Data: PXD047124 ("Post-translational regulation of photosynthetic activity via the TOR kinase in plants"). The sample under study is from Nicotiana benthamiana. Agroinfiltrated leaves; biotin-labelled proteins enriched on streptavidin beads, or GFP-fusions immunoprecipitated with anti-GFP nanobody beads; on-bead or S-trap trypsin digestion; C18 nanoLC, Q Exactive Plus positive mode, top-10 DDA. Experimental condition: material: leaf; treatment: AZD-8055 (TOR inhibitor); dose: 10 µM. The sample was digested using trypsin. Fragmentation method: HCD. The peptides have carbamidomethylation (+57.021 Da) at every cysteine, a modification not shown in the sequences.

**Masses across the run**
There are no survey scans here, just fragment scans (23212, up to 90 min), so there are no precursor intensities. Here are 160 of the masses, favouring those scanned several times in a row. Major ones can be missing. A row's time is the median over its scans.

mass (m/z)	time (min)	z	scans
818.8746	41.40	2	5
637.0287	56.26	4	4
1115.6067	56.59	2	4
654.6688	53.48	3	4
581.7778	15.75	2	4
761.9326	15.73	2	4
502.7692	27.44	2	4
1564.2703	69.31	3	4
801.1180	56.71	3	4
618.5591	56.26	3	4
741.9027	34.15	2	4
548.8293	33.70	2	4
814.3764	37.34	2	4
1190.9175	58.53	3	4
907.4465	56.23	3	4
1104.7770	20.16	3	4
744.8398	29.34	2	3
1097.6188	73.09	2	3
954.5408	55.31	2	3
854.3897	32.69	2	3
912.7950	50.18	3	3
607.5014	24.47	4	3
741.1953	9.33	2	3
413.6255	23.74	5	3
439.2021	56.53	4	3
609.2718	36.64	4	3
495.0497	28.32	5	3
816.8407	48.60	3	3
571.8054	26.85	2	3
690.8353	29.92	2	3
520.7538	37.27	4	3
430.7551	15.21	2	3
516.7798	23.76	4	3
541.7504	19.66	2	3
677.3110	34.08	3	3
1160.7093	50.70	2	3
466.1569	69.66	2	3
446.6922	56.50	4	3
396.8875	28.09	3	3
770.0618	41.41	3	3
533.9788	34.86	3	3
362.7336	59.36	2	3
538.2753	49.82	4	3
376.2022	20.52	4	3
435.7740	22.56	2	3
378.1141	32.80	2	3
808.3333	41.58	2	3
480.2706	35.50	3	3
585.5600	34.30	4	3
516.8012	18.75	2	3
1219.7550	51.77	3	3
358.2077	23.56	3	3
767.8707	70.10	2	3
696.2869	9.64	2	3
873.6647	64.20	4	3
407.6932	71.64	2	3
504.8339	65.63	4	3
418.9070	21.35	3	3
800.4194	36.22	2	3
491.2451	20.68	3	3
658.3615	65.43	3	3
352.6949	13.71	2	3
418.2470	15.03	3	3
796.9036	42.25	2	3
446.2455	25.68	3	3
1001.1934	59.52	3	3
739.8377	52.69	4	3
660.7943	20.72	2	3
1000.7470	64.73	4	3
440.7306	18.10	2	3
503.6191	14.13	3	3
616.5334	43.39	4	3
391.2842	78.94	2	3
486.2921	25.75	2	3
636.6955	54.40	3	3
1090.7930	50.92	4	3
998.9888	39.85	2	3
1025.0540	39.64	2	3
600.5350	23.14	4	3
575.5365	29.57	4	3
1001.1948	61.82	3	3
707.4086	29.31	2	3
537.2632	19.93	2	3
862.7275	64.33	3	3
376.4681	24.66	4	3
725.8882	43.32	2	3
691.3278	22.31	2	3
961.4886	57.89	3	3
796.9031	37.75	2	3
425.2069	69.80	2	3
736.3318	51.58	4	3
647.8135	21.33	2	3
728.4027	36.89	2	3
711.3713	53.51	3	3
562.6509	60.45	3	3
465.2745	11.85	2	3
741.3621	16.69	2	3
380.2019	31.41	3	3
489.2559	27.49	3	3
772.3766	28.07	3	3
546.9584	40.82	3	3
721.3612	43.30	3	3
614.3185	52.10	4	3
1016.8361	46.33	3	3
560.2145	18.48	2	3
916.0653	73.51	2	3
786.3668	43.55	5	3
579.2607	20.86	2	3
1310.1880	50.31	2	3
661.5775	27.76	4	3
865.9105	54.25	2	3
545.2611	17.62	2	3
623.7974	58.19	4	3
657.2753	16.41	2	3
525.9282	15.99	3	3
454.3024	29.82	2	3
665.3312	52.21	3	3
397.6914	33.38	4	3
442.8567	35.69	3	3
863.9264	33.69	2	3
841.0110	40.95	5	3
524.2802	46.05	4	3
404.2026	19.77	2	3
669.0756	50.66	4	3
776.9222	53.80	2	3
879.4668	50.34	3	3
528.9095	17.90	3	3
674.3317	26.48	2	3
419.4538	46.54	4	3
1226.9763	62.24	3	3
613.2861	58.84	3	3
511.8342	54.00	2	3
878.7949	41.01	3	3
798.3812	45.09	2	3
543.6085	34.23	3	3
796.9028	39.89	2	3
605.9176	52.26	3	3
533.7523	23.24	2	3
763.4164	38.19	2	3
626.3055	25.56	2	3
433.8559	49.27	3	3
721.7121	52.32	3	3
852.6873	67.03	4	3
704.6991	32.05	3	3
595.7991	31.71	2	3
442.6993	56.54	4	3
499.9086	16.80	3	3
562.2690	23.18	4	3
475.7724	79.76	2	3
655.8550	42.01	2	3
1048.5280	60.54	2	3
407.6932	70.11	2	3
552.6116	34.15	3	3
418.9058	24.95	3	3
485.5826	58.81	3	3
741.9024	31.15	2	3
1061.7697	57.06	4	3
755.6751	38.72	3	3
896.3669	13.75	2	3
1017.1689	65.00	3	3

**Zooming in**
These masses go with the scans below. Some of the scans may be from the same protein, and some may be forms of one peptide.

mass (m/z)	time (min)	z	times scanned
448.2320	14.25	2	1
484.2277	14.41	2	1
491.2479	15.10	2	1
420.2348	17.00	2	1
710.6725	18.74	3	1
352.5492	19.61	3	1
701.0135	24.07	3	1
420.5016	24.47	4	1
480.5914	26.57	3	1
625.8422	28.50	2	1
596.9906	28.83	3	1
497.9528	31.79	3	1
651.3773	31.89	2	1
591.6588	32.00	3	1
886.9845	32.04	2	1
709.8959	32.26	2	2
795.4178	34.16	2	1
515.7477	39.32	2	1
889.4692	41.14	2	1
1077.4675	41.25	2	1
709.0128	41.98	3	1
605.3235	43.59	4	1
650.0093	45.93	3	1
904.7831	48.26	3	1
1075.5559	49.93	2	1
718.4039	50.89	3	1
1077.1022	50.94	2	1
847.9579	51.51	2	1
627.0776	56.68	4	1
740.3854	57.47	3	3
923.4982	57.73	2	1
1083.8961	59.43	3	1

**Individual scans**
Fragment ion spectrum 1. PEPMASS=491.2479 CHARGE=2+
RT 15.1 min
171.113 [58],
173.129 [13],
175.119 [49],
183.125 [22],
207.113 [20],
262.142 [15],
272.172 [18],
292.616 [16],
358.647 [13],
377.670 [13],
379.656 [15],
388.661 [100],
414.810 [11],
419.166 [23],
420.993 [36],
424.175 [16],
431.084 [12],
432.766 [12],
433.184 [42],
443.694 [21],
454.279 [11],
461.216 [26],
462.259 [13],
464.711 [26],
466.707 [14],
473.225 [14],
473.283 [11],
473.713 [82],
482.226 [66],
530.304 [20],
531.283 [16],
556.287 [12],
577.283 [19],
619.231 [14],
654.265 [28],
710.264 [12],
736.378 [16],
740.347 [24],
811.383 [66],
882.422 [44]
Peptide: VAAYDTVDK 0.99
From: sulfate adenylyltransferase (LOC107777973, A0A1S3YMZ4, Nicotiana tabacum)
Fragment ions:
mz,ion
262.142,y2
462.259,y4
577.283,y5
740.347,y6
811.383,y7
882.422,y8
171.113,b2

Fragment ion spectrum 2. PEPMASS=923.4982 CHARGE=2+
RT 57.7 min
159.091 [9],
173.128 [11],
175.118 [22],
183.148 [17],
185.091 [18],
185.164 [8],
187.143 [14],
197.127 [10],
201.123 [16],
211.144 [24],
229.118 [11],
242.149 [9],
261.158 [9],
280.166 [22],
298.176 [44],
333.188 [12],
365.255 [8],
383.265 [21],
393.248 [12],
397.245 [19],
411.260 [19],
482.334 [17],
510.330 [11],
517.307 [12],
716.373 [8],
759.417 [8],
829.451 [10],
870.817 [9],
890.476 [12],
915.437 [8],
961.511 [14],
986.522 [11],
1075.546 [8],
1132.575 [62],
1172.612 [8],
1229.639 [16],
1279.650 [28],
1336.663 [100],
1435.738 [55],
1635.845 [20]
Peptide: LPSIVGFGNAMELALTGR 0.99
From: Delta(3,5)-Delta(2,4)-dienoyl-CoA isomerase, mitochondrial isoform X1 (LOC104244791, A0A1U7Y9H4, Nicotiana sylvestris)
Fragment ions:
mz,ion
175.118,y1
333.188,y3
517.307,y5
890.476,y8
961.511,y9
1075.546,y10
1132.575,y11
1279.650,y12
1336.663,y13
1435.738,y14
1635.845,y16
211.144,b2
298.176,b3
411.260,b4
510.330,b5
280.166,b3-H2O
393.248,b4-H2O
183.148,a2
383.265,a4
482.334,a5
173.128,internal SI-CO
185.091,internal PS
201.123,internal SI
397.245,internal PSIV

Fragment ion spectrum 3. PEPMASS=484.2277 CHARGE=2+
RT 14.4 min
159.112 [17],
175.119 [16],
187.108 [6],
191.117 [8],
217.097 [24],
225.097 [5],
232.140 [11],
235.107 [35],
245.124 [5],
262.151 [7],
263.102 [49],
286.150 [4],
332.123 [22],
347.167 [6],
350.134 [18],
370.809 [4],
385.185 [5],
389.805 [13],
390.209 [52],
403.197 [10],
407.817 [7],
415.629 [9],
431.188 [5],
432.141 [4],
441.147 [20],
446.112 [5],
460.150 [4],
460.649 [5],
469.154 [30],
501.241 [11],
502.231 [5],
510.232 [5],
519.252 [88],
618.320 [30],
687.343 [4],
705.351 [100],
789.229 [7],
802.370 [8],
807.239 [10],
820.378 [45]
Peptide: FDSVEGASR 0.99
From: RNA-binding protein 39 (LOC104224912, A0A1U7W8I2, Nicotiana sylvestris)
Fragment ions:
mz,ion
175.119,y1
262.151,y2
390.209,y4
519.252,y5
618.320,y6
705.351,y7
820.378,y8
263.102,b2
350.134,b3
245.124,y2-NH3
501.241,y5-H2O
687.343,y7-H2O
802.370,y8-H2O
332.123,b3-H2O
431.188,b4-H2O
235.107,a2
159.112,internal SV-CO
187.108,internal SV

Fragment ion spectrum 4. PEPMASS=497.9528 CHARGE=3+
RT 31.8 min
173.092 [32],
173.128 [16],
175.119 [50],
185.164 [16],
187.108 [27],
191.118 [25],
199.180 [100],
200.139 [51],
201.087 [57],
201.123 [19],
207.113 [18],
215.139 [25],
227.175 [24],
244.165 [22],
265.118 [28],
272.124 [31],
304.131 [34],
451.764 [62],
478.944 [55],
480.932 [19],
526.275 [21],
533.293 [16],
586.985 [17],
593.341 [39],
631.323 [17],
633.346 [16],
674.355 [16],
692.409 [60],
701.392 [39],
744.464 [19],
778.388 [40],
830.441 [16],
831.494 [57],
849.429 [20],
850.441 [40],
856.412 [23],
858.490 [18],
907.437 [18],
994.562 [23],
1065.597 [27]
Peptide: LIAEAYSAIDKAVK 0.90
From: Small ribosomal subunit protein bS20c (LOC104236907, A0A1U7XHW8, Nicotiana sylvestris)
Fragment ions:
mz,ion
744.464,y7
831.494,y8
994.562,y9
1065.597,y10
533.293,y10++
633.346,y12++
227.175,b2
199.180,a2
272.124,internal AEA

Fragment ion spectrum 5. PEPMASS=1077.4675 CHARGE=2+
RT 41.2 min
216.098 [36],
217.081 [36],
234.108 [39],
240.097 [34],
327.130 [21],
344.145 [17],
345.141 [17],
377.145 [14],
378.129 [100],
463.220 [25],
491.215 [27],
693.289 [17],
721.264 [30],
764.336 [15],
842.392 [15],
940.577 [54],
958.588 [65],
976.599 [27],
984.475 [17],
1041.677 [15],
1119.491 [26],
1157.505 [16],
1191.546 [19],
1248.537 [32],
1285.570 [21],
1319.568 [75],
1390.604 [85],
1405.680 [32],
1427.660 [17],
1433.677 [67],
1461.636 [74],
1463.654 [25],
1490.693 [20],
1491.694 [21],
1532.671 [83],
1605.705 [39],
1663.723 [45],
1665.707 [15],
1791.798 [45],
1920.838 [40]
Peptide: FDDLMAAAAERELGDGEEQS 0.99
From: Uncharacterized protein At2g34160-like isoform X1 (LOC104228048, A0A1U7WN78, Nicotiana sylvestris)
Fragment ions:
mz,ion
234.108,y2
721.264,y7
1119.491,y10
1248.537,y11
1319.568,y12
1390.604,y13
1461.636,y14
1532.671,y15
1663.723,y16
378.129,b3
491.215,b4
693.289,b6
764.336,b7
1191.546,b11
1433.677,b13
1490.693,b14
1605.705,b15
1791.798,b17
1920.838,b18
216.098,y2-H2O
217.081,y2-NH3
345.141,y3-H2O
463.220,a4
1405.680,a13
344.145,internal DDL
1491.694,b14 iso1

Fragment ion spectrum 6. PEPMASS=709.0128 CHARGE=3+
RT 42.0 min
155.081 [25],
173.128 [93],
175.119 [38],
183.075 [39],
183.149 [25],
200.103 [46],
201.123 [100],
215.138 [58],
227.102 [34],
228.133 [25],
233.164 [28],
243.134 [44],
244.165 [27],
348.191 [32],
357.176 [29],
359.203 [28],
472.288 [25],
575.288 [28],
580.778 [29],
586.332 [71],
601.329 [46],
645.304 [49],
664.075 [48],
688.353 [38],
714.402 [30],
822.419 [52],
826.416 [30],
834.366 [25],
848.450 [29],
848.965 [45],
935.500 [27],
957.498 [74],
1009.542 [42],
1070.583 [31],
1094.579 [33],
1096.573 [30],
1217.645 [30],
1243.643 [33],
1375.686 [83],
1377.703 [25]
Peptide: AQTSFSQPDDLIDFYHLK 0.60
From: Coatomer subunit beta (LOC107792487, A0A1S4A0V0, Nicotiana tabacum), if the peptide is right
Fragment ions:
mz,ion
822.419,y6
935.500,y7
1375.686,y11
688.353,y11++
200.103,b2
183.075,b2-NH3

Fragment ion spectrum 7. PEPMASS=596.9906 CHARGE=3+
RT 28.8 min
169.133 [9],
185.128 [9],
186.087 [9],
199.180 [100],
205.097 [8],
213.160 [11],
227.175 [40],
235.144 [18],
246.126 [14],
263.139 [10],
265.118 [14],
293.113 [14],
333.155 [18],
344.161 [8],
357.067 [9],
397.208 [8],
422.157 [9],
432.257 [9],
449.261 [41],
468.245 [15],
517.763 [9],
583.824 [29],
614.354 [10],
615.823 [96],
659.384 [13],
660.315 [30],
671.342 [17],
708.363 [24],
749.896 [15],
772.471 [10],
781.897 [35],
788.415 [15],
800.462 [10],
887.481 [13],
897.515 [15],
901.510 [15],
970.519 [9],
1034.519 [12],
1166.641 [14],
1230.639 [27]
Peptide: LLFGQPVM(ox)VKPSEAEK 0.90
From: RNA-binding protein 39 (LOC104224912, A0A1U7W8I2, Nicotiana sylvestris)
Fragment ions:
mz,ion
660.315,y6
788.415,y7
887.481,y8
1034.519,y9
517.763,y9++
1230.639,y11
615.823,y11++
708.363,y13++
781.897,y14++
227.175,b2
970.519,y9-CH4SO
1166.641,y11-CH4SO
583.824,y11-CH4SO++
671.342,y12-NH3++
749.896,y14-CH4SO++
199.180,a2
186.087,internal GQ
205.097,internal FG
333.155,internal FGQ
344.161,internal PVM(ox)

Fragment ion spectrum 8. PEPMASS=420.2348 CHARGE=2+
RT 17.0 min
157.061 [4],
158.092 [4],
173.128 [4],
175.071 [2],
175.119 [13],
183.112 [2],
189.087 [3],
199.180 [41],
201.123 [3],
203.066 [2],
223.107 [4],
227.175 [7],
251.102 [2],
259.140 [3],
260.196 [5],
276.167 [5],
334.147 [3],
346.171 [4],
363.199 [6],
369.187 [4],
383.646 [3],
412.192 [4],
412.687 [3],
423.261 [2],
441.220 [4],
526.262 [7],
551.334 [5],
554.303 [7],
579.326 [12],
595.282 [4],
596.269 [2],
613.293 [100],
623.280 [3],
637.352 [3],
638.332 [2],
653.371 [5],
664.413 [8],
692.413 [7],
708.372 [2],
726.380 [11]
Peptide: IISSYTR 0.95
From: mitogen-activated protein kinase kinase kinase (LOC107821703, A0A1S4CQU2, Nicotiana tabacum)
Fragment ions:
mz,ion
175.119,y1
276.167,y2
526.262,y4
613.293,y5
726.380,y6
227.175,b2
158.092,y1-NH3
259.140,y2-NH3
595.282,y5-H2O
596.269,y5-NH3
708.372,y6-H2O
199.180,a2
157.061,internal SS-H2O
173.128,internal IS-CO
175.071,internal SS
183.112,internal IS-H2O
201.123,internal IS
223.107,internal SY-CO
251.102,internal SY

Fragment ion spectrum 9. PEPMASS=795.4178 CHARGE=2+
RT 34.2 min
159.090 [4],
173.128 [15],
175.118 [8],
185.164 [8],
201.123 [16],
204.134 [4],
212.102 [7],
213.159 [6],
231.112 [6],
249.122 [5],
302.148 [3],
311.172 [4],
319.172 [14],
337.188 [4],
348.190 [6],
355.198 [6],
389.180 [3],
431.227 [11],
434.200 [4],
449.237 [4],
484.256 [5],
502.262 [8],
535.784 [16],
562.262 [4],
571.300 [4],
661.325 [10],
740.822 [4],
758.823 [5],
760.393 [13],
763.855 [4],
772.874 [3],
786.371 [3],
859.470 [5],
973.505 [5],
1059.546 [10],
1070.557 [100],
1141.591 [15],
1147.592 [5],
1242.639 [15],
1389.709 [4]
Peptide: SLFTAPNVVVQDGSR 0.99
From: Glucan endo-1,3-beta-glucosidase, basic vacuolar isoform GGIB50 (P23546, Nicotiana tabacum)
Fragment ions:
mz,ion
175.118,y1
319.172,y3
434.200,y4
562.262,y5
661.325,y6
760.393,y7
973.505,y9
1070.557,y10
535.784,y10++
1141.591,y11
571.300,y11++
1242.639,y12
1389.709,y13
201.123,b2
348.190,b3
449.237,b4
302.148,y3-NH3
431.227,b4-H2O
502.262,b5-H2O
173.128,a2
212.102,internal PN
231.112,internal FT-H2O
249.122,internal FT
311.172,internal PNV

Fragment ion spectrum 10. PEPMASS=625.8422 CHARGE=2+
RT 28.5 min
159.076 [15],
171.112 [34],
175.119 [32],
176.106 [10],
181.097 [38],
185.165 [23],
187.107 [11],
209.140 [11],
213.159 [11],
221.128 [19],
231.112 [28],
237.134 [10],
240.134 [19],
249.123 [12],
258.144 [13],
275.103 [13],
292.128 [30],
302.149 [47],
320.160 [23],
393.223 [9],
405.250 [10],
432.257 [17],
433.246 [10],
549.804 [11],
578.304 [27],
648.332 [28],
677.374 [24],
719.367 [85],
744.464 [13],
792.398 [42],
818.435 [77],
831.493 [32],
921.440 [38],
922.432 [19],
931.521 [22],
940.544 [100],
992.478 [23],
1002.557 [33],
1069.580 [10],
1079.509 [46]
Peptide: FTALVATDVASR 0.75
Fragment ions:
mz,ion
175.119,y1
432.257,y4
648.332,y6
719.367,y7
818.435,y8
931.521,y9
1002.557,y10
249.123,b2
320.160,b3
433.246,b4
231.112,b2-H2O
302.149,b3-H2O
221.128,a2
405.250,a4
159.076,internal AS
171.112,internal VA
185.165,internal LV-CO
213.159,internal LV
240.134,internal VAS-H2O
258.144,internal VAS

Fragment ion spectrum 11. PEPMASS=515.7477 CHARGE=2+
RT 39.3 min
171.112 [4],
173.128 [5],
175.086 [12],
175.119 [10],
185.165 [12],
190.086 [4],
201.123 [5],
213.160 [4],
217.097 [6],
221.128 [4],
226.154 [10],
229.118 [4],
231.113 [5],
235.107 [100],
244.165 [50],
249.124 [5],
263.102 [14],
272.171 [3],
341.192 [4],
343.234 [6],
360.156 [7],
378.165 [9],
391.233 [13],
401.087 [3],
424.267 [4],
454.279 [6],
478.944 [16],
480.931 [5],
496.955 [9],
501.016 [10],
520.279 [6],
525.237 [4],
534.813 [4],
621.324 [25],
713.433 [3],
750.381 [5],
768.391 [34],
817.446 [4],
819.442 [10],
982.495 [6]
Peptide: DFFTEFPK 0.99
From: Delta(3,5)-Delta(2,4)-dienoyl-CoA isomerase, mitochondrial isoform X1 (LOC104244791, A0A1U7Y9H4, Nicotiana sylvestris)
Fragment ions:
mz,ion
244.165,y2
391.233,y3
520.279,y4
621.324,y5
768.391,y6
263.102,b2
226.154,y2-H2O
750.381,y6-H2O
235.107,a2
221.128,internal FT-CO
231.113,internal FT-H2O
249.124,internal FT
360.156,internal FTE-H2O
378.165,internal FTE
525.237,internal FFTE

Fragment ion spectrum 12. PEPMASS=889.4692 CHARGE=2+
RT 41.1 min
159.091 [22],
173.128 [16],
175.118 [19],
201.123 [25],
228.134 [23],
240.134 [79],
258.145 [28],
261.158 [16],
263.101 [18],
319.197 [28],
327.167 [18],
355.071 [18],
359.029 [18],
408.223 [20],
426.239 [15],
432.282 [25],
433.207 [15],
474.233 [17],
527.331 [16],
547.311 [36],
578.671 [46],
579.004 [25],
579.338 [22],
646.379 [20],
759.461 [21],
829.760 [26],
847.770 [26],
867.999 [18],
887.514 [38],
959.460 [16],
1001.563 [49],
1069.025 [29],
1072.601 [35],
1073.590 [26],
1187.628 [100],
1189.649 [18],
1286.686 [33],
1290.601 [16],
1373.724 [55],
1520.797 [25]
Peptide: GTVFSVDANGALVDITAK 0.99
From: Small ribosomal subunit protein bS1c (LOC104248747, A0A1U7YJQ4, Nicotiana sylvestris)
Fragment ions:
mz,ion
319.197,y3
432.282,y4
547.311,y5
646.379,y6
759.461,y7
887.514,y9
1001.563,y10
1072.601,y11
1187.628,y12
1286.686,y13
1373.724,y14
1520.797,y15
258.145,b3
201.123,y2-NH3
240.134,b3-H2O
474.233,b5-H2O

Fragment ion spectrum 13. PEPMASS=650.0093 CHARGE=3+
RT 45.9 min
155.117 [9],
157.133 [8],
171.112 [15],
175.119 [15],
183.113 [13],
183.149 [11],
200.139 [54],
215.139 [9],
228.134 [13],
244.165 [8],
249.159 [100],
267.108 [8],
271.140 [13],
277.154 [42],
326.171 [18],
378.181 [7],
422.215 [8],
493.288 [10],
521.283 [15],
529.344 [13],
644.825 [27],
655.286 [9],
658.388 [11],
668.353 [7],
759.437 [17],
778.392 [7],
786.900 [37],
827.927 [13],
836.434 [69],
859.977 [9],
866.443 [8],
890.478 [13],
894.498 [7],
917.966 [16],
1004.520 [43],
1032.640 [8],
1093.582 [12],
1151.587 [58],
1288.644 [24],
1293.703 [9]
Peptide: LYVGNLHFNMTELQLR 0.99
From: RNA-binding protein 39 (LOC104224912, A0A1U7W8I2, Nicotiana sylvestris)
Fragment ions:
mz,ion
175.119,y1
529.344,y4
658.388,y5
759.437,y6
890.478,y7
1004.520,y8
1151.587,y9
1288.644,y10
644.825,y10++
786.900,y13++
836.434,y14++
917.966,y15++
277.154,b2
778.392,y13-NH3++
827.927,y14-NH3++
249.159,a2
200.139,internal NL-CO
228.134,internal NL
271.140,internal VGN
422.215,internal GNLH

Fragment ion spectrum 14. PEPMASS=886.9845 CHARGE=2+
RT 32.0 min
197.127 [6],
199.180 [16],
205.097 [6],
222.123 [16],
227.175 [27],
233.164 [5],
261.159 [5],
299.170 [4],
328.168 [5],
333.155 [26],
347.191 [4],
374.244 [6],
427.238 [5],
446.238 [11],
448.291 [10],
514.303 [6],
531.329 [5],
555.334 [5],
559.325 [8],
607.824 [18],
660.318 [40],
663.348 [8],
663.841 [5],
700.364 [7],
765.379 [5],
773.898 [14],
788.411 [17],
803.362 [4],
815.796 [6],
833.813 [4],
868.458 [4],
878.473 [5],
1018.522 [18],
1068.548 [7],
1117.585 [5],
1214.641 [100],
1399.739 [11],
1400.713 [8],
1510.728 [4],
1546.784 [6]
Compared with scan 7, the neutral mass is about 16.00 Da lighter. Recurring here: scan 7's b2, y6 and y7. Moved by the same mass, divided by the ion's charge: that scan's y9 to 1018.522, y11 to 1214.641, y11++ to 607.824, y13++ to 700.364, y14++ to 773.898.
Peptide: LLFGQPVMVKPSEAEK 0.99
From: RNA-binding protein 39 (LOC104224912, A0A1U7W8I2, Nicotiana sylvestris)
Fragment ions:
mz,ion
347.191,y3
660.318,y6
788.411,y7
1018.522,y9
1117.585,y10
1214.641,y11
607.824,y11++
700.364,y13++
1546.784,y14
773.898,y14++
227.175,b2
374.244,b3
559.325,b5
765.379,y14-NH3++
199.180,a2
531.329,a5
878.473,parent-NH3++
197.127,internal PV
205.097,internal FG
233.164,internal LF-CO
261.159,internal LF
328.168,internal PVM
333.155,internal FGQ
427.238,internal PVMV
446.238,internal LFGQ
555.334,internal PVMVK

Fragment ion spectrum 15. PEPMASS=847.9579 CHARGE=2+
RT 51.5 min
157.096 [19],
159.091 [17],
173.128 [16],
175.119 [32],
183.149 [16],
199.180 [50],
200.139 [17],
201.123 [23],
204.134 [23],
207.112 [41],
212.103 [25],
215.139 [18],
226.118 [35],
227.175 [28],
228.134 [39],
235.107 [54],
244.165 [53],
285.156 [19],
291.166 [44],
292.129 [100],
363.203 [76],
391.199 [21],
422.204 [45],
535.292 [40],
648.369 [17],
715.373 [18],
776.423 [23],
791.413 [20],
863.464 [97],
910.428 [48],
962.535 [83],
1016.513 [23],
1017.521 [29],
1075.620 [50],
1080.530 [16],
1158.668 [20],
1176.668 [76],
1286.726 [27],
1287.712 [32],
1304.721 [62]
Peptide: YAGVQTLVSQILMSGK 0.99
From: Endoglucanase (LOC104215840, A0A1U7VCG3, Nicotiana sylvestris)
Fragment ions:
mz,ion
204.134,y2
291.166,y3
422.204,y4
535.292,y5
648.369,y6
776.423,y7
863.464,y8
962.535,y9
1075.620,y10
1176.668,y11
1304.721,y12
235.107,b2
292.129,b3
391.199,b4
1158.668,y11-H2O
1286.726,y12-H2O
1287.712,y12-NH3
715.373,b7-H2O
207.112,a2
363.203,a4
157.096,internal GV
199.180,internal IL-CO
200.139,internal VQ-CO
215.139,internal TL
227.175,internal IL
228.134,internal VQ
285.156,internal GVQ

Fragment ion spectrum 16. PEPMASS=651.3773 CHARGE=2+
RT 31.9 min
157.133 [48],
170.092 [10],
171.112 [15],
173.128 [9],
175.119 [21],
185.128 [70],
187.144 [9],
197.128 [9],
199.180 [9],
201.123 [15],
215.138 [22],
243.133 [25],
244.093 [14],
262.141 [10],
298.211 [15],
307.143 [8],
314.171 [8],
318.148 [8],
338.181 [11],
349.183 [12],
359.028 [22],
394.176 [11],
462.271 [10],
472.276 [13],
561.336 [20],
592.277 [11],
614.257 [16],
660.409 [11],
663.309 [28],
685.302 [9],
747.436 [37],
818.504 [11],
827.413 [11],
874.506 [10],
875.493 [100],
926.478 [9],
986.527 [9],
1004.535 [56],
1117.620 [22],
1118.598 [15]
Peptide: LALEGASVVISSR 0.99
From: Tropinone reductase-like 3 (LOC107788737, A0A1S3ZNT6, Nicotiana tabacum)
Fragment ions:
mz,ion
175.119,y1
349.183,y3
462.271,y4
561.336,y5
660.409,y6
747.436,y7
875.493,y9
1004.535,y10
1117.620,y11
185.128,b2
298.211,b3
986.527,y10-H2O
157.133,a2
173.128,internal IS-CO
201.123,internal IS
215.138,internal LE-CO
243.133,internal LE
314.171,internal ALE

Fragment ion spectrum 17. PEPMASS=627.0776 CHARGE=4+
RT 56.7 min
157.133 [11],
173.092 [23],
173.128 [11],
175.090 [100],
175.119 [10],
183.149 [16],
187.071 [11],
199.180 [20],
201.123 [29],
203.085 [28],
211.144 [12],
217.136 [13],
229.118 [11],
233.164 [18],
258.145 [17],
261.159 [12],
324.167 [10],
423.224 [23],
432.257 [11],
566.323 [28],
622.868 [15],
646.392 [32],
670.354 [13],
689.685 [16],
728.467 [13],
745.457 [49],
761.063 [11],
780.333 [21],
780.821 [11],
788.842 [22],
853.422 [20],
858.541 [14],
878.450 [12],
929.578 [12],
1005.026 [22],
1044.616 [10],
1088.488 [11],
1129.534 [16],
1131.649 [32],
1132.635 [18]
Peptide: TASVHPPYFEMISDAIVTLKER at M+1 0.99
From: Histone H1-like (LOC104247469, A0A1U7YSJ5, Nicotiana sylvestris)
Fragment ions:
mz,ion
175.119,y1
432.257,y3
646.392,y5
745.457,y6
858.541,y7
929.578,y8
1044.616,y9
1131.649,y10
566.323,y10++
622.868,y11++
1005.026,y17++
670.354,y17+++
173.092,b2
853.422,b8
1129.534,b10
258.145,internal ASV
324.167,internal SVH

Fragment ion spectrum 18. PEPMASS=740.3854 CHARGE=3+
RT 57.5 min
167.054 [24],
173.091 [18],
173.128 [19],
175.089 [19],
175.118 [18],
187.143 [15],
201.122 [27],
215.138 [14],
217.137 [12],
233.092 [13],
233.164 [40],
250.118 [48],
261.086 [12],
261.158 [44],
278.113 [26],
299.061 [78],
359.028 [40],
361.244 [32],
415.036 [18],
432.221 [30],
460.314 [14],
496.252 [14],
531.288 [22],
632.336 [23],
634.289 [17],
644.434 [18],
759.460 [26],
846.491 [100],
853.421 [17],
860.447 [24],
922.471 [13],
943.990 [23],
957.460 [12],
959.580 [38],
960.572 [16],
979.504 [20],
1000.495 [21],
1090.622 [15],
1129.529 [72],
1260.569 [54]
Peptide: TASVHPPYFEMISDAIVTLK 0.99
From: Histone H1-like (LOC104247469, A0A1U7YSJ5, Nicotiana sylvestris)
Fragment ions:
mz,ion
361.244,y3
460.314,y4
644.434,y6
759.460,y7
846.491,y8
959.580,y9
1090.622,y10
173.091,b2
496.252,b5
853.421,b8
1000.495,b9
1129.529,b10
1260.569,b11
922.471,y16-NH3++
173.128,internal IS-CO
187.143,internal TL-CO
201.122,internal IS
215.138,internal TL
634.289,internal PPYFE

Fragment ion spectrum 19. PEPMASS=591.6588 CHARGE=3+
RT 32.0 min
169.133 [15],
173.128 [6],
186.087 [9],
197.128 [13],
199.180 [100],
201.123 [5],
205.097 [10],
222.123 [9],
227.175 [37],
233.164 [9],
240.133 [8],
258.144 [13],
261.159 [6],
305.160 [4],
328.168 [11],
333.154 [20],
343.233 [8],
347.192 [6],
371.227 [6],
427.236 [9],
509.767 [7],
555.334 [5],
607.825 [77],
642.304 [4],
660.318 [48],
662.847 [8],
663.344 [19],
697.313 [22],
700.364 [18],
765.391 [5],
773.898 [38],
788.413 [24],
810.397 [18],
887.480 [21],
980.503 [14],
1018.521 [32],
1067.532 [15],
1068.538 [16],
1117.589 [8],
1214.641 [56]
The same neutral mass as scan 14, in a different charge state and at about the same time. Recurring here: that scan's y6, y7, y9, y10, y11, y11++, y13++ and y14++.
Peptide: LLFGQPVMVKPSEAEK 0.99
From: RNA-binding protein 39 (LOC104224912, A0A1U7W8I2, Nicotiana sylvestris)
Fragment ions:
mz,ion
347.192,y3
660.318,y6
788.413,y7
887.480,y8
1018.521,y9
509.767,y9++
1117.589,y10
1214.641,y11
607.825,y11++
700.364,y13++
773.898,y14++
227.175,b2
258.144,y2-H2O
642.304,y6-H2O
662.847,y12-H2O++
663.344,y12-NH3++
765.391,y14-NH3++
199.180,a2
169.133,internal PV-CO
186.087,internal GQ
197.128,internal PV
205.097,internal FG
233.164,internal LF-CO
261.159,internal LF
328.168,internal PVM
333.154,internal FGQ
427.236,internal PVMV
555.334,internal PVMVK
Likely also present: ISGLIYEETR/2 at m/z 590.81, with b2 201.123, b4 371.227, y5 697.313, y6 810.397, y8 980.503, y9 1067.532

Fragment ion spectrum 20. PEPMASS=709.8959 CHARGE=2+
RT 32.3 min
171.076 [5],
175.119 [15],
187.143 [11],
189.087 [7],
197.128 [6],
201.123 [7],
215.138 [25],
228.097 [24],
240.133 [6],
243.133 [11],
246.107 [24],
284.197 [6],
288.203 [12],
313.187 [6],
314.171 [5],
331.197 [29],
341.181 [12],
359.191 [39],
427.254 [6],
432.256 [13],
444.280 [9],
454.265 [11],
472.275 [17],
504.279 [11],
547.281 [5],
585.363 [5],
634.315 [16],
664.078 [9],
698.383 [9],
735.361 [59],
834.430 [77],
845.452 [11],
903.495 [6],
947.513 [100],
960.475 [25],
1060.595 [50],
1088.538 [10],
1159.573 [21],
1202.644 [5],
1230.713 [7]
Peptide: STGLILVTSDVSAR 0.99
From: ATP-dependent RNA helicase (LOC107780767, A0A1S3YXI7, Nicotiana tabacum)
Fragment ions:
mz,ion
175.119,y1
432.256,y4
547.281,y5
634.315,y6
735.361,y7
834.430,y8
947.513,y9
1060.595,y10
1230.713,y12
189.087,b2
246.107,b3
359.191,b4
472.275,b5
585.363,b6
171.076,b2-H2O
228.097,b3-H2O
341.181,b4-H2O
454.265,b5-H2O
331.197,a4
444.280,a5
201.123,internal VT
284.197,internal GLI

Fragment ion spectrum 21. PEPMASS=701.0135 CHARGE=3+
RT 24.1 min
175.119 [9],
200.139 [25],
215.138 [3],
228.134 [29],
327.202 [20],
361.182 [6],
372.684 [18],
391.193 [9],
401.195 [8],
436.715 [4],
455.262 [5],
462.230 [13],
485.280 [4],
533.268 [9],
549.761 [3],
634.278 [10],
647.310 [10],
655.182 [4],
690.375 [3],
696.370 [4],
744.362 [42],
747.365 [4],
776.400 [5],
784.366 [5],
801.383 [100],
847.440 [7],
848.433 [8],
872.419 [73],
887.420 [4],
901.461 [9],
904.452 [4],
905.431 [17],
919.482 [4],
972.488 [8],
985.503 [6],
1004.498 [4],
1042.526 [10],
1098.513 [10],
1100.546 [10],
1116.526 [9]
Peptide: NLVQSTASGGGSGLAGPNAASER 0.99
From: RNA-binding protein 39 (LOC104224912, A0A1U7W8I2, Nicotiana sylvestris)
Fragment ions:
mz,ion
175.119,y1
391.193,y3
462.230,y4
533.268,y5
647.310,y6
744.362,y7
372.684,y7++
801.383,y8
401.195,y8++
872.419,y9
436.715,y9++
985.503,y10
1042.526,y11
228.134,b2
327.202,b3
455.262,b4
1116.526,b13
696.370,b7-H2O
1098.513,b13-H2O
200.139,a2

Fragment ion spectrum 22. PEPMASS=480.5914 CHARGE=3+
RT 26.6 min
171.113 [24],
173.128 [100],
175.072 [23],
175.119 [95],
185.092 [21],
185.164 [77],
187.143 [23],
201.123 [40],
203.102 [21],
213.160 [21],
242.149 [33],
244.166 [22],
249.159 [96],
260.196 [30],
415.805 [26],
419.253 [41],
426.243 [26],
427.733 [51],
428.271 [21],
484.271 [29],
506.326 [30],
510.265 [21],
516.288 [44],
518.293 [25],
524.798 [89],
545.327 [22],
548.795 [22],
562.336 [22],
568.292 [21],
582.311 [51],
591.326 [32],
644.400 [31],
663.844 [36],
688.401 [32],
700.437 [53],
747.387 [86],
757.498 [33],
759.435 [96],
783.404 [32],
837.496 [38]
Peptide: LYDPNHGALQALK 0.99
From: Glucan endo-1,3-beta-glucosidase, basic vacuolar isoform GGIB50 (P23546, Nicotiana tabacum)
Fragment ions:
mz,ion
260.196,y2
700.437,y7
837.496,y8
419.253,y8++
524.798,y10++
582.311,y11++
663.844,y12++
516.288,y10-NH3++
249.159,a2
242.149,internal GAL

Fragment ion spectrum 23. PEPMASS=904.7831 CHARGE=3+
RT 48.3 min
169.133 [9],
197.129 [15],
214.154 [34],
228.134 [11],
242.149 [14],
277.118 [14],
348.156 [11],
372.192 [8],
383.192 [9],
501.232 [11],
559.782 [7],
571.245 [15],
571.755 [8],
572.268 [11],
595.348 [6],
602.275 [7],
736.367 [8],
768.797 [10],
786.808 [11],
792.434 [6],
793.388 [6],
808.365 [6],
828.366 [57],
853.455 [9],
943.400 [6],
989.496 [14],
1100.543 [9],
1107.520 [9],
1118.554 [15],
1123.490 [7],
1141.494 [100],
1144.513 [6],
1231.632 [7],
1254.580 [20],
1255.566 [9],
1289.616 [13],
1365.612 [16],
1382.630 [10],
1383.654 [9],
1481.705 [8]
Peptide: QIFEAFGPVELVQLPTDPETGHCK 0.99
From: RNA-binding protein 39 (LOC104224912, A0A1U7W8I2, Nicotiana sylvestris)
Fragment ions:
mz,ion
501.232,y4
602.275,y5
828.366,y7
943.400,y8
1141.494,y10
571.245,y10++
1254.580,y11
1382.630,y12
1481.705,y13
242.149,b2
736.367,b6
793.388,b7
989.496,b9
1118.554,b10
1231.632,b11
1123.490,y10-H2O
1365.612,y12-NH3
372.192,b3-NH3
572.268,b5-NH3
1100.543,b10-H2O
214.154,a2
169.133,internal PV-CO
197.129,internal PV
228.134,internal VQ
277.118,internal FE
348.156,internal FEA
383.192,internal GPVE

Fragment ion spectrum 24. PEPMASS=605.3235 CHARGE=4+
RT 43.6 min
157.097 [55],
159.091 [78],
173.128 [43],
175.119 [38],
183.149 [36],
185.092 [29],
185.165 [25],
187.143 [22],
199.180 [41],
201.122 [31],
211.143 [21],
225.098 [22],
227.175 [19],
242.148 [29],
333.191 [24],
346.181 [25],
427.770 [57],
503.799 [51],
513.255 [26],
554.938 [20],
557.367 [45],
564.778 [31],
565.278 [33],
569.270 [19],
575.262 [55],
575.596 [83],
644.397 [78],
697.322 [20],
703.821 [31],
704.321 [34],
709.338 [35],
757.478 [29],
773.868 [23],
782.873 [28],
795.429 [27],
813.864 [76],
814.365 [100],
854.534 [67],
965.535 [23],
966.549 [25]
Peptide: SDSHLTETRFDKFPLSPLSLK 0.90
From: ATP-dependent RNA helicase (LOC107780767, A0A1S3YXI7, Nicotiana tabacum)
Fragment ions:
mz,ion
557.367,y5
644.397,y6
757.478,y7
854.534,y8
427.770,y8++
709.338,b12++
782.873,b13++
773.868,b13-H2O++

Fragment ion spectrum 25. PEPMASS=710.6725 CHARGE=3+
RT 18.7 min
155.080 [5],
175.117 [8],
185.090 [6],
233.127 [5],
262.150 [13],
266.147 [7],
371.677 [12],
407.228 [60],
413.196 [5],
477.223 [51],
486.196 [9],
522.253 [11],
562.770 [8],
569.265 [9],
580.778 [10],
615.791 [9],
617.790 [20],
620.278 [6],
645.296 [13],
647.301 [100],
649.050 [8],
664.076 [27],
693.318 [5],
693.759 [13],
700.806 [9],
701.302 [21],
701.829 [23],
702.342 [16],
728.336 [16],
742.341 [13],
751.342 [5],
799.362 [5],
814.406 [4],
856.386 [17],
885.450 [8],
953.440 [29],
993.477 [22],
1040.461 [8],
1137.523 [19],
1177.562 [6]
Peptide: NKPMGAEPPAPSPGGPPSGNDR 0.90
From: RNA helicase (LOC104220496, A0A1U7W4Y3, Nicotiana sylvestris)
Fragment ions:
mz,ion
175.117,y1
645.296,y6
742.341,y7
371.677,y7++
799.362,y8
856.386,y9
953.440,y10
477.223,y10++
1040.461,y11
1137.523,y12
569.265,y12++
701.829,y15++
728.336,b7
413.196,b8++
993.477,b10
1177.562,b12
693.318,y15-NH3++
580.778,b12-NH3++
155.080,internal PG
185.090,internal PS
266.147,internal PPA
486.196,internal PMGAE

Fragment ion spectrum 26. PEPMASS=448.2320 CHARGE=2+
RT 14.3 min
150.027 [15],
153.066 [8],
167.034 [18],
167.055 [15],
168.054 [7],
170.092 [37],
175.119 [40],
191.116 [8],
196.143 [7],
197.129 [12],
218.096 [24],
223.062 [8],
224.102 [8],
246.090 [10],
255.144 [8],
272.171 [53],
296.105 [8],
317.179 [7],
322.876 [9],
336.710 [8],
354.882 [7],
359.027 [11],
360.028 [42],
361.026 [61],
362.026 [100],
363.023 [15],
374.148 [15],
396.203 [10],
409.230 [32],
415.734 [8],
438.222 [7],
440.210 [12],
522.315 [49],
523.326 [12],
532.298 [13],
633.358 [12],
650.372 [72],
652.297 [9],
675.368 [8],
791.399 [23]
Peptide: NMQLHPR 0.99
From: DNA-directed RNA polymerase subunit (LOC104232520, A0A1U7WZN0, Nicotiana sylvestris)
Fragment ions:
mz,ion
175.119,y1
272.171,y2
409.230,y3
522.315,y4
650.372,y5
246.090,b2
374.148,b3
255.144,y2-NH3
317.179,y5-NH3++
218.096,a2

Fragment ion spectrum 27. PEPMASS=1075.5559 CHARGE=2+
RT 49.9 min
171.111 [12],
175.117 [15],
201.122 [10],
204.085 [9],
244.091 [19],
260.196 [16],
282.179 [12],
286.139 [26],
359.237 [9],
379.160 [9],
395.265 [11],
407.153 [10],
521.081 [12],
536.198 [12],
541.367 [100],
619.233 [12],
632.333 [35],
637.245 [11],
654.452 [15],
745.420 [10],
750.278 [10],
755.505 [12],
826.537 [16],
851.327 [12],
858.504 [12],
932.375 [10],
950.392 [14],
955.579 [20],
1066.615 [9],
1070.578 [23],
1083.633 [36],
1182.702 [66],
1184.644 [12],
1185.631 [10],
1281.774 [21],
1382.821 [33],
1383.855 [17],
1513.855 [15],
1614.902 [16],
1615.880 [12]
Peptide: DAGYETMTVVQEATLPAILK 0.99
From: ATP-dependent RNA helicase (LOC107780767, A0A1S3YXI7, Nicotiana tabacum)
Fragment ions:
mz,ion
260.196,y2
541.367,y5
654.452,y6
755.505,y7
826.537,y8
955.579,y9
1083.633,y10
1182.702,y11
1281.774,y12
1382.821,y13
1513.855,y14
1614.902,y15
244.091,b3
407.153,b4
536.198,b5
637.245,b6
1066.615,y10-NH3
619.233,b6-H2O
750.278,b7-H2O
851.327,b8-H2O
950.392,b9-H2O
379.160,a4
201.122,internal TV
282.179,internal LPA
395.265,internal LPAI

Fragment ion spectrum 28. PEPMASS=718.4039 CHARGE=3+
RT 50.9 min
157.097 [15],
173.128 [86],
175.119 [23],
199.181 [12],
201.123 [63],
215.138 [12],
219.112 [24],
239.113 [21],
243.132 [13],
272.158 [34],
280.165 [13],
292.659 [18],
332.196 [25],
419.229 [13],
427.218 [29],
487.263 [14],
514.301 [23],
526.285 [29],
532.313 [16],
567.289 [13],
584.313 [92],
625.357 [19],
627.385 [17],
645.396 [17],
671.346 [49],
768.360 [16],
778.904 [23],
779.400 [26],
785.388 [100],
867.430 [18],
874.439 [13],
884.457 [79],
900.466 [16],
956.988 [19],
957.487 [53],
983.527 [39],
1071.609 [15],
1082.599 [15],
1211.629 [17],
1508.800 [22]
Peptide: TVAFLLPSIEVVVNSPPNTR 0.99
From: ATP-dependent RNA helicase (LOC107780767, A0A1S3YXI7, Nicotiana tabacum)
Fragment ions:
mz,ion
175.119,y1
487.263,y4
584.313,y5
292.659,y5++
671.346,y6
785.388,y7
884.457,y8
983.527,y9
1082.599,y10
1211.629,y11
1508.800,y14
201.123,b2
272.158,b3
419.229,b4
532.313,b5
645.396,b6
1071.609,b10
567.289,y5-NH3
768.360,y7-NH3
867.430,y8-NH3
514.301,b5-H2O
627.385,b6-H2O
173.128,a2
215.138,internal IE-CO
219.112,internal AF
243.132,internal IE
332.196,internal AFL
427.218,internal PSIE
526.285,internal PSIEV
625.357,internal PSIEVV

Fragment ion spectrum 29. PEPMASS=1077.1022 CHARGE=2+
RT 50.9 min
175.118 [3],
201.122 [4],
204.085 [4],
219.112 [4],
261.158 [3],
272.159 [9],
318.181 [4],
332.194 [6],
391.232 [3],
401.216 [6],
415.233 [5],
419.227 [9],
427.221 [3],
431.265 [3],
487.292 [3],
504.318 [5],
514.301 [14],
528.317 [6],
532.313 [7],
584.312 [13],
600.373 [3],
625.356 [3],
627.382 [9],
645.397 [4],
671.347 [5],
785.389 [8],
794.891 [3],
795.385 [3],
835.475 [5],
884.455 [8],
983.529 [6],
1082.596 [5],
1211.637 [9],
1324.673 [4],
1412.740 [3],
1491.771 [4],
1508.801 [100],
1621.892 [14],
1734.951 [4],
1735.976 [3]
The same neutral mass as scan 28, at another charge and at about the same time. Recurring here: that scan's y5, y6, y7, y8, y9, y10, y11 and y14.
Peptide: TVAFLLPSIEVVVNSPPNTR 0.99
From: ATP-dependent RNA helicase (LOC107780767, A0A1S3YXI7, Nicotiana tabacum)
Fragment ions:
mz,ion
175.118,y1
584.312,y5
671.347,y6
785.389,y7
884.455,y8
983.529,y9
1082.596,y10
1211.637,y11
1508.801,y14
1621.892,y15
1734.951,y16
201.122,b2
272.159,b3
419.227,b4
532.313,b5
645.397,b6
1491.771,y14-NH3
401.216,b4-H2O
514.301,b5-H2O
627.382,b6-H2O
391.232,a4
504.318,a5
219.112,internal AF
261.158,internal FL
318.181,internal VAF
332.194,internal AFL
427.221,internal PSIE
431.265,internal VAFL
625.356,internal PSIEVV

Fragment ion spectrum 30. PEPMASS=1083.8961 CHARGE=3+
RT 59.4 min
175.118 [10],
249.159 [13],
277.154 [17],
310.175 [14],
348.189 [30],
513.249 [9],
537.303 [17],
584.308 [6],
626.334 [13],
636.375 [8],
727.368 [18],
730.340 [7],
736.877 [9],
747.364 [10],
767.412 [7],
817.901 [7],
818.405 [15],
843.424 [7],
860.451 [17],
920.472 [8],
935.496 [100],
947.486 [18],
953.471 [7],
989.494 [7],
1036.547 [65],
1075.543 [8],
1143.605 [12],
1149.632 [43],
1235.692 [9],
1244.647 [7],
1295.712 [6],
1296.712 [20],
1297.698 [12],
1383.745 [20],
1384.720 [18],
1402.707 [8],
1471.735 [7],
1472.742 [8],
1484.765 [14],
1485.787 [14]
Peptide: YIAVGNEISPVTGTSYLTSFLTPAMVNIYK 0.99
From: Glucan endo-1,3-beta-glucosidase, basic vacuolar isoform GGIB50 (P23546, Nicotiana tabacum)
Fragment ions:
mz,ion
310.175,y2
537.303,y4
636.375,y5
767.412,y6
935.496,y8
1036.547,y9
1149.632,y10
1296.712,y11
1383.745,y12
1484.765,y13
277.154,b2
348.189,b3
747.364,b7
860.451,b8
947.486,b9
1143.605,b11
1244.647,b12
1402.707,b14
730.340,b7-NH3
843.424,b8-NH3
1384.720,b14-H2O
1471.735,b15-H2O
1472.742,b15-NH3
249.159,a2
513.249,internal PAMVN
626.334,internal PAMVNI

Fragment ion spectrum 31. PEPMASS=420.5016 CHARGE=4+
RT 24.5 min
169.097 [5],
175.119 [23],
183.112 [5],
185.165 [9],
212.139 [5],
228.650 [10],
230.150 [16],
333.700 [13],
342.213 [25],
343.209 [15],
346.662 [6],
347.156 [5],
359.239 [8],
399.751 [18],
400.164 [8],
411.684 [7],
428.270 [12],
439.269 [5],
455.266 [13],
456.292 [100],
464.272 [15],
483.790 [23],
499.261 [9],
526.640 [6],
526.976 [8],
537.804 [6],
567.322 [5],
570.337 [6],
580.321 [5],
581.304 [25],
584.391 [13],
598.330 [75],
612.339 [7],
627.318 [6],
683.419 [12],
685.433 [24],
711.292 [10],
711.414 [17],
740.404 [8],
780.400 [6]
Peptide: no confident match

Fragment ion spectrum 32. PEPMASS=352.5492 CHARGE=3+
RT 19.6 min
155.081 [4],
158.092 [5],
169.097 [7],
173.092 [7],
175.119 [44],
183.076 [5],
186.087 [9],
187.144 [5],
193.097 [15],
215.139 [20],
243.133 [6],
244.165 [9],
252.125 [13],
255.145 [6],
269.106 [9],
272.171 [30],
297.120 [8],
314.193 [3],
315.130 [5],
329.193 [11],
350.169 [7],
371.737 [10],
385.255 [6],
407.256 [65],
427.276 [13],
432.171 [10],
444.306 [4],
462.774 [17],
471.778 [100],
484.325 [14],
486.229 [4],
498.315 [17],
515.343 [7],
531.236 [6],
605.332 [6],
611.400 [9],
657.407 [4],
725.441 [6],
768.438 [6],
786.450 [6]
Peptide: IEANLALRR 0.99
From: ATP synthase epsilon chain, chloroplastic (atpE, Q3C1J6, Nicotiana sylvestris)
Fragment ions:
mz,ion
175.119,y1
444.306,y3
515.343,y4
371.737,y6++
407.256,y7++
471.778,y8++
243.133,b2
158.092,y1-NH3
314.193,y2-NH3
427.276,y3-NH3
498.315,y4-NH3
611.400,y5-NH3
725.441,y6-NH3
462.774,y8-H2O++
215.139,a2
186.087,internal AN
297.120,internal EAN-H2O
315.130,internal EAN

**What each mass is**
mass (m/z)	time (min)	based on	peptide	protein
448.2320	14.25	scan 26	NMQLHPR	DNA-directed RNA polymerase subunit (A0A1U7WZN0)
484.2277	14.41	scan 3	FDSVEGASR	RNA-binding protein 39 (A0A1U7W8I2)
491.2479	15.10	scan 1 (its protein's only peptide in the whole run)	VAAYDTVDK	sulfate adenylyltransferase (A0A1S3YMZ4) (rests on one peptide)
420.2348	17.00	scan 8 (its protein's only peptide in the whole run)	IISSYTR	mitogen-activated protein kinase kinase kinase (A0A1S4CQU2) (rests on one peptide)
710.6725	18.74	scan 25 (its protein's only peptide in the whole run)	NKPMGAEPPAPSPGGPPSGNDR	RNA helicase (A0A1U7W4Y3) (rests on one peptide)
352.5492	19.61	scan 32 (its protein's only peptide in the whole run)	IEANLALRR	atpE (rests on one peptide)
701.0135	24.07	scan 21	NLVQSTASGGGSGLAGPNAASER	RNA-binding protein 39 (A0A1U7W8I2)
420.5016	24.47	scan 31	unknown	-
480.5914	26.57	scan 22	LYDPNHGALQALK	Glucan endo-1,3-beta-glucosidase, basic vacuolar isoform GGIB50 (P23546)
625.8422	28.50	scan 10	FTALVATDVASR (uncertain)	-
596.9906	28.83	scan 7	LLFGQPVM(ox)VKPSEAEK	RNA-binding protein 39 (A0A1U7W8I2)
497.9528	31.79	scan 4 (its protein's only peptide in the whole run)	LIAEAYSAIDKAVK	Small ribosomal subunit protein bS20c (A0A1U7XHW8) (rests on one peptide)
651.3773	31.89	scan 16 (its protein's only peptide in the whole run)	LALEGASVVISSR	Tropinone reductase-like 3 (A0A1S3ZNT6) (rests on one peptide)
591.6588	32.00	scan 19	LLFGQPVMVKPSEAEK	RNA-binding protein 39 (A0A1U7W8I2)
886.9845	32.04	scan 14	LLFGQPVMVKPSEAEK	RNA-binding protein 39 (A0A1U7W8I2)
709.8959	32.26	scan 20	STGLILVTSDVSAR	ATP-dependent RNA helicase (A0A1S3YXI7)
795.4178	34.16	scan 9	SLFTAPNVVVQDGSR	Glucan endo-1,3-beta-glucosidase, basic vacuolar isoform GGIB50 (P23546)
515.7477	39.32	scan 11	DFFTEFPK	Delta(3,5)-Delta(2,4)-dienoyl-CoA isomerase, mitochondrial isoform X1 (A0A1U7Y9H4)
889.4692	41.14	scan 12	GTVFSVDANGALVDITAK	Small ribosomal subunit protein bS1c (A0A1U7YJQ4)
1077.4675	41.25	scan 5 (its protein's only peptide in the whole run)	FDDLMAAAAERELGDGEEQS	Uncharacterized protein At2g34160-like isoform X1 (A0A1U7WN78) (rests on one peptide)
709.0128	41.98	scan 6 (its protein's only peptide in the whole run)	AQTSFSQPDDLIDFYHLK (uncertain)	Coatomer subunit beta (A0A1S4A0V0), if the peptide is right (rests on one peptide)
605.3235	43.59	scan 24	SDSHLTETRFDKFPLSPLSLK	ATP-dependent RNA helicase (A0A1S3YXI7)
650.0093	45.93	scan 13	LYVGNLHFNMTELQLR	RNA-binding protein 39 (A0A1U7W8I2)
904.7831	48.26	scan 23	QIFEAFGPVELVQLPTDPETGHCK	RNA-binding protein 39 (A0A1U7W8I2)
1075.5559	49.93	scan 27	DAGYETMTVVQEATLPAILK	ATP-dependent RNA helicase (A0A1S3YXI7)
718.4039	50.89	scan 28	TVAFLLPSIEVVVNSPPNTR	ATP-dependent RNA helicase (A0A1S3YXI7)
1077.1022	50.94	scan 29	TVAFLLPSIEVVVNSPPNTR	ATP-dependent RNA helicase (A0A1S3YXI7)
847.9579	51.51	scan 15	YAGVQTLVSQILMSGK	Endoglucanase (A0A1U7VCG3)
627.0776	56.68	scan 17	TASVHPPYFEMISDAIVTLKER at M+1	Histone H1-like (A0A1U7YSJ5)
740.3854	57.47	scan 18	TASVHPPYFEMISDAIVTLK	Histone H1-like (A0A1U7YSJ5)
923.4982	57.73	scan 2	LPSIVGFGNAMELALTGR	Delta(3,5)-Delta(2,4)-dienoyl-CoA isomerase, mitochondrial isoform X1 (A0A1U7Y9H4)
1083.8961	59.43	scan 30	YIAVGNEISPVTGTSYLTSFLTPAMVNIYK	Glucan endo-1,3-beta-glucosidase, basic vacuolar isoform GGIB50 (P23546)

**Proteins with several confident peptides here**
- Scans 2 and 11: 2 peptides of Delta(3,5)-Delta(2,4)-dienoyl-CoA isomerase, mitochondrial isoform X1 (LOC104244791, A0A1U7Y9H4, Nicotiana sylvestris). These scans cover residues 34-41 and 162-179 of its 274 residues.
- Scans 3, 7, 13, 14, 19, 21 and 23: 5 peptides of RNA-binding protein 39 (LOC104224912, A0A1U7W8I2, Nicotiana sylvestris). These scans cover residues 278-316, 318-357 and 541-549 of its 582 residues.
- Scans 9, 22 and 30: 3 peptides of Glucan endo-1,3-beta-glucosidase, basic vacuolar isoform GGIB50 (P23546, Nicotiana tabacum). These scans cover residues 66-78, 122-151 and 228-242 of its 370 residues.
- Scans 17 and 18: 2 peptides of Histone H1-like (LOC104247469, A0A1U7YSJ5, Nicotiana sylvestris). These scans cover residues 53-74 of its 295 residues.
- Scans 20, 24, 27, 28 and 29: 4 peptides of ATP-dependent RNA helicase (LOC107780767, A0A1S3YXI7, Nicotiana tabacum). These scans cover residues 400-420, 424-443, 458-477 and 714-727 of its 875 residues.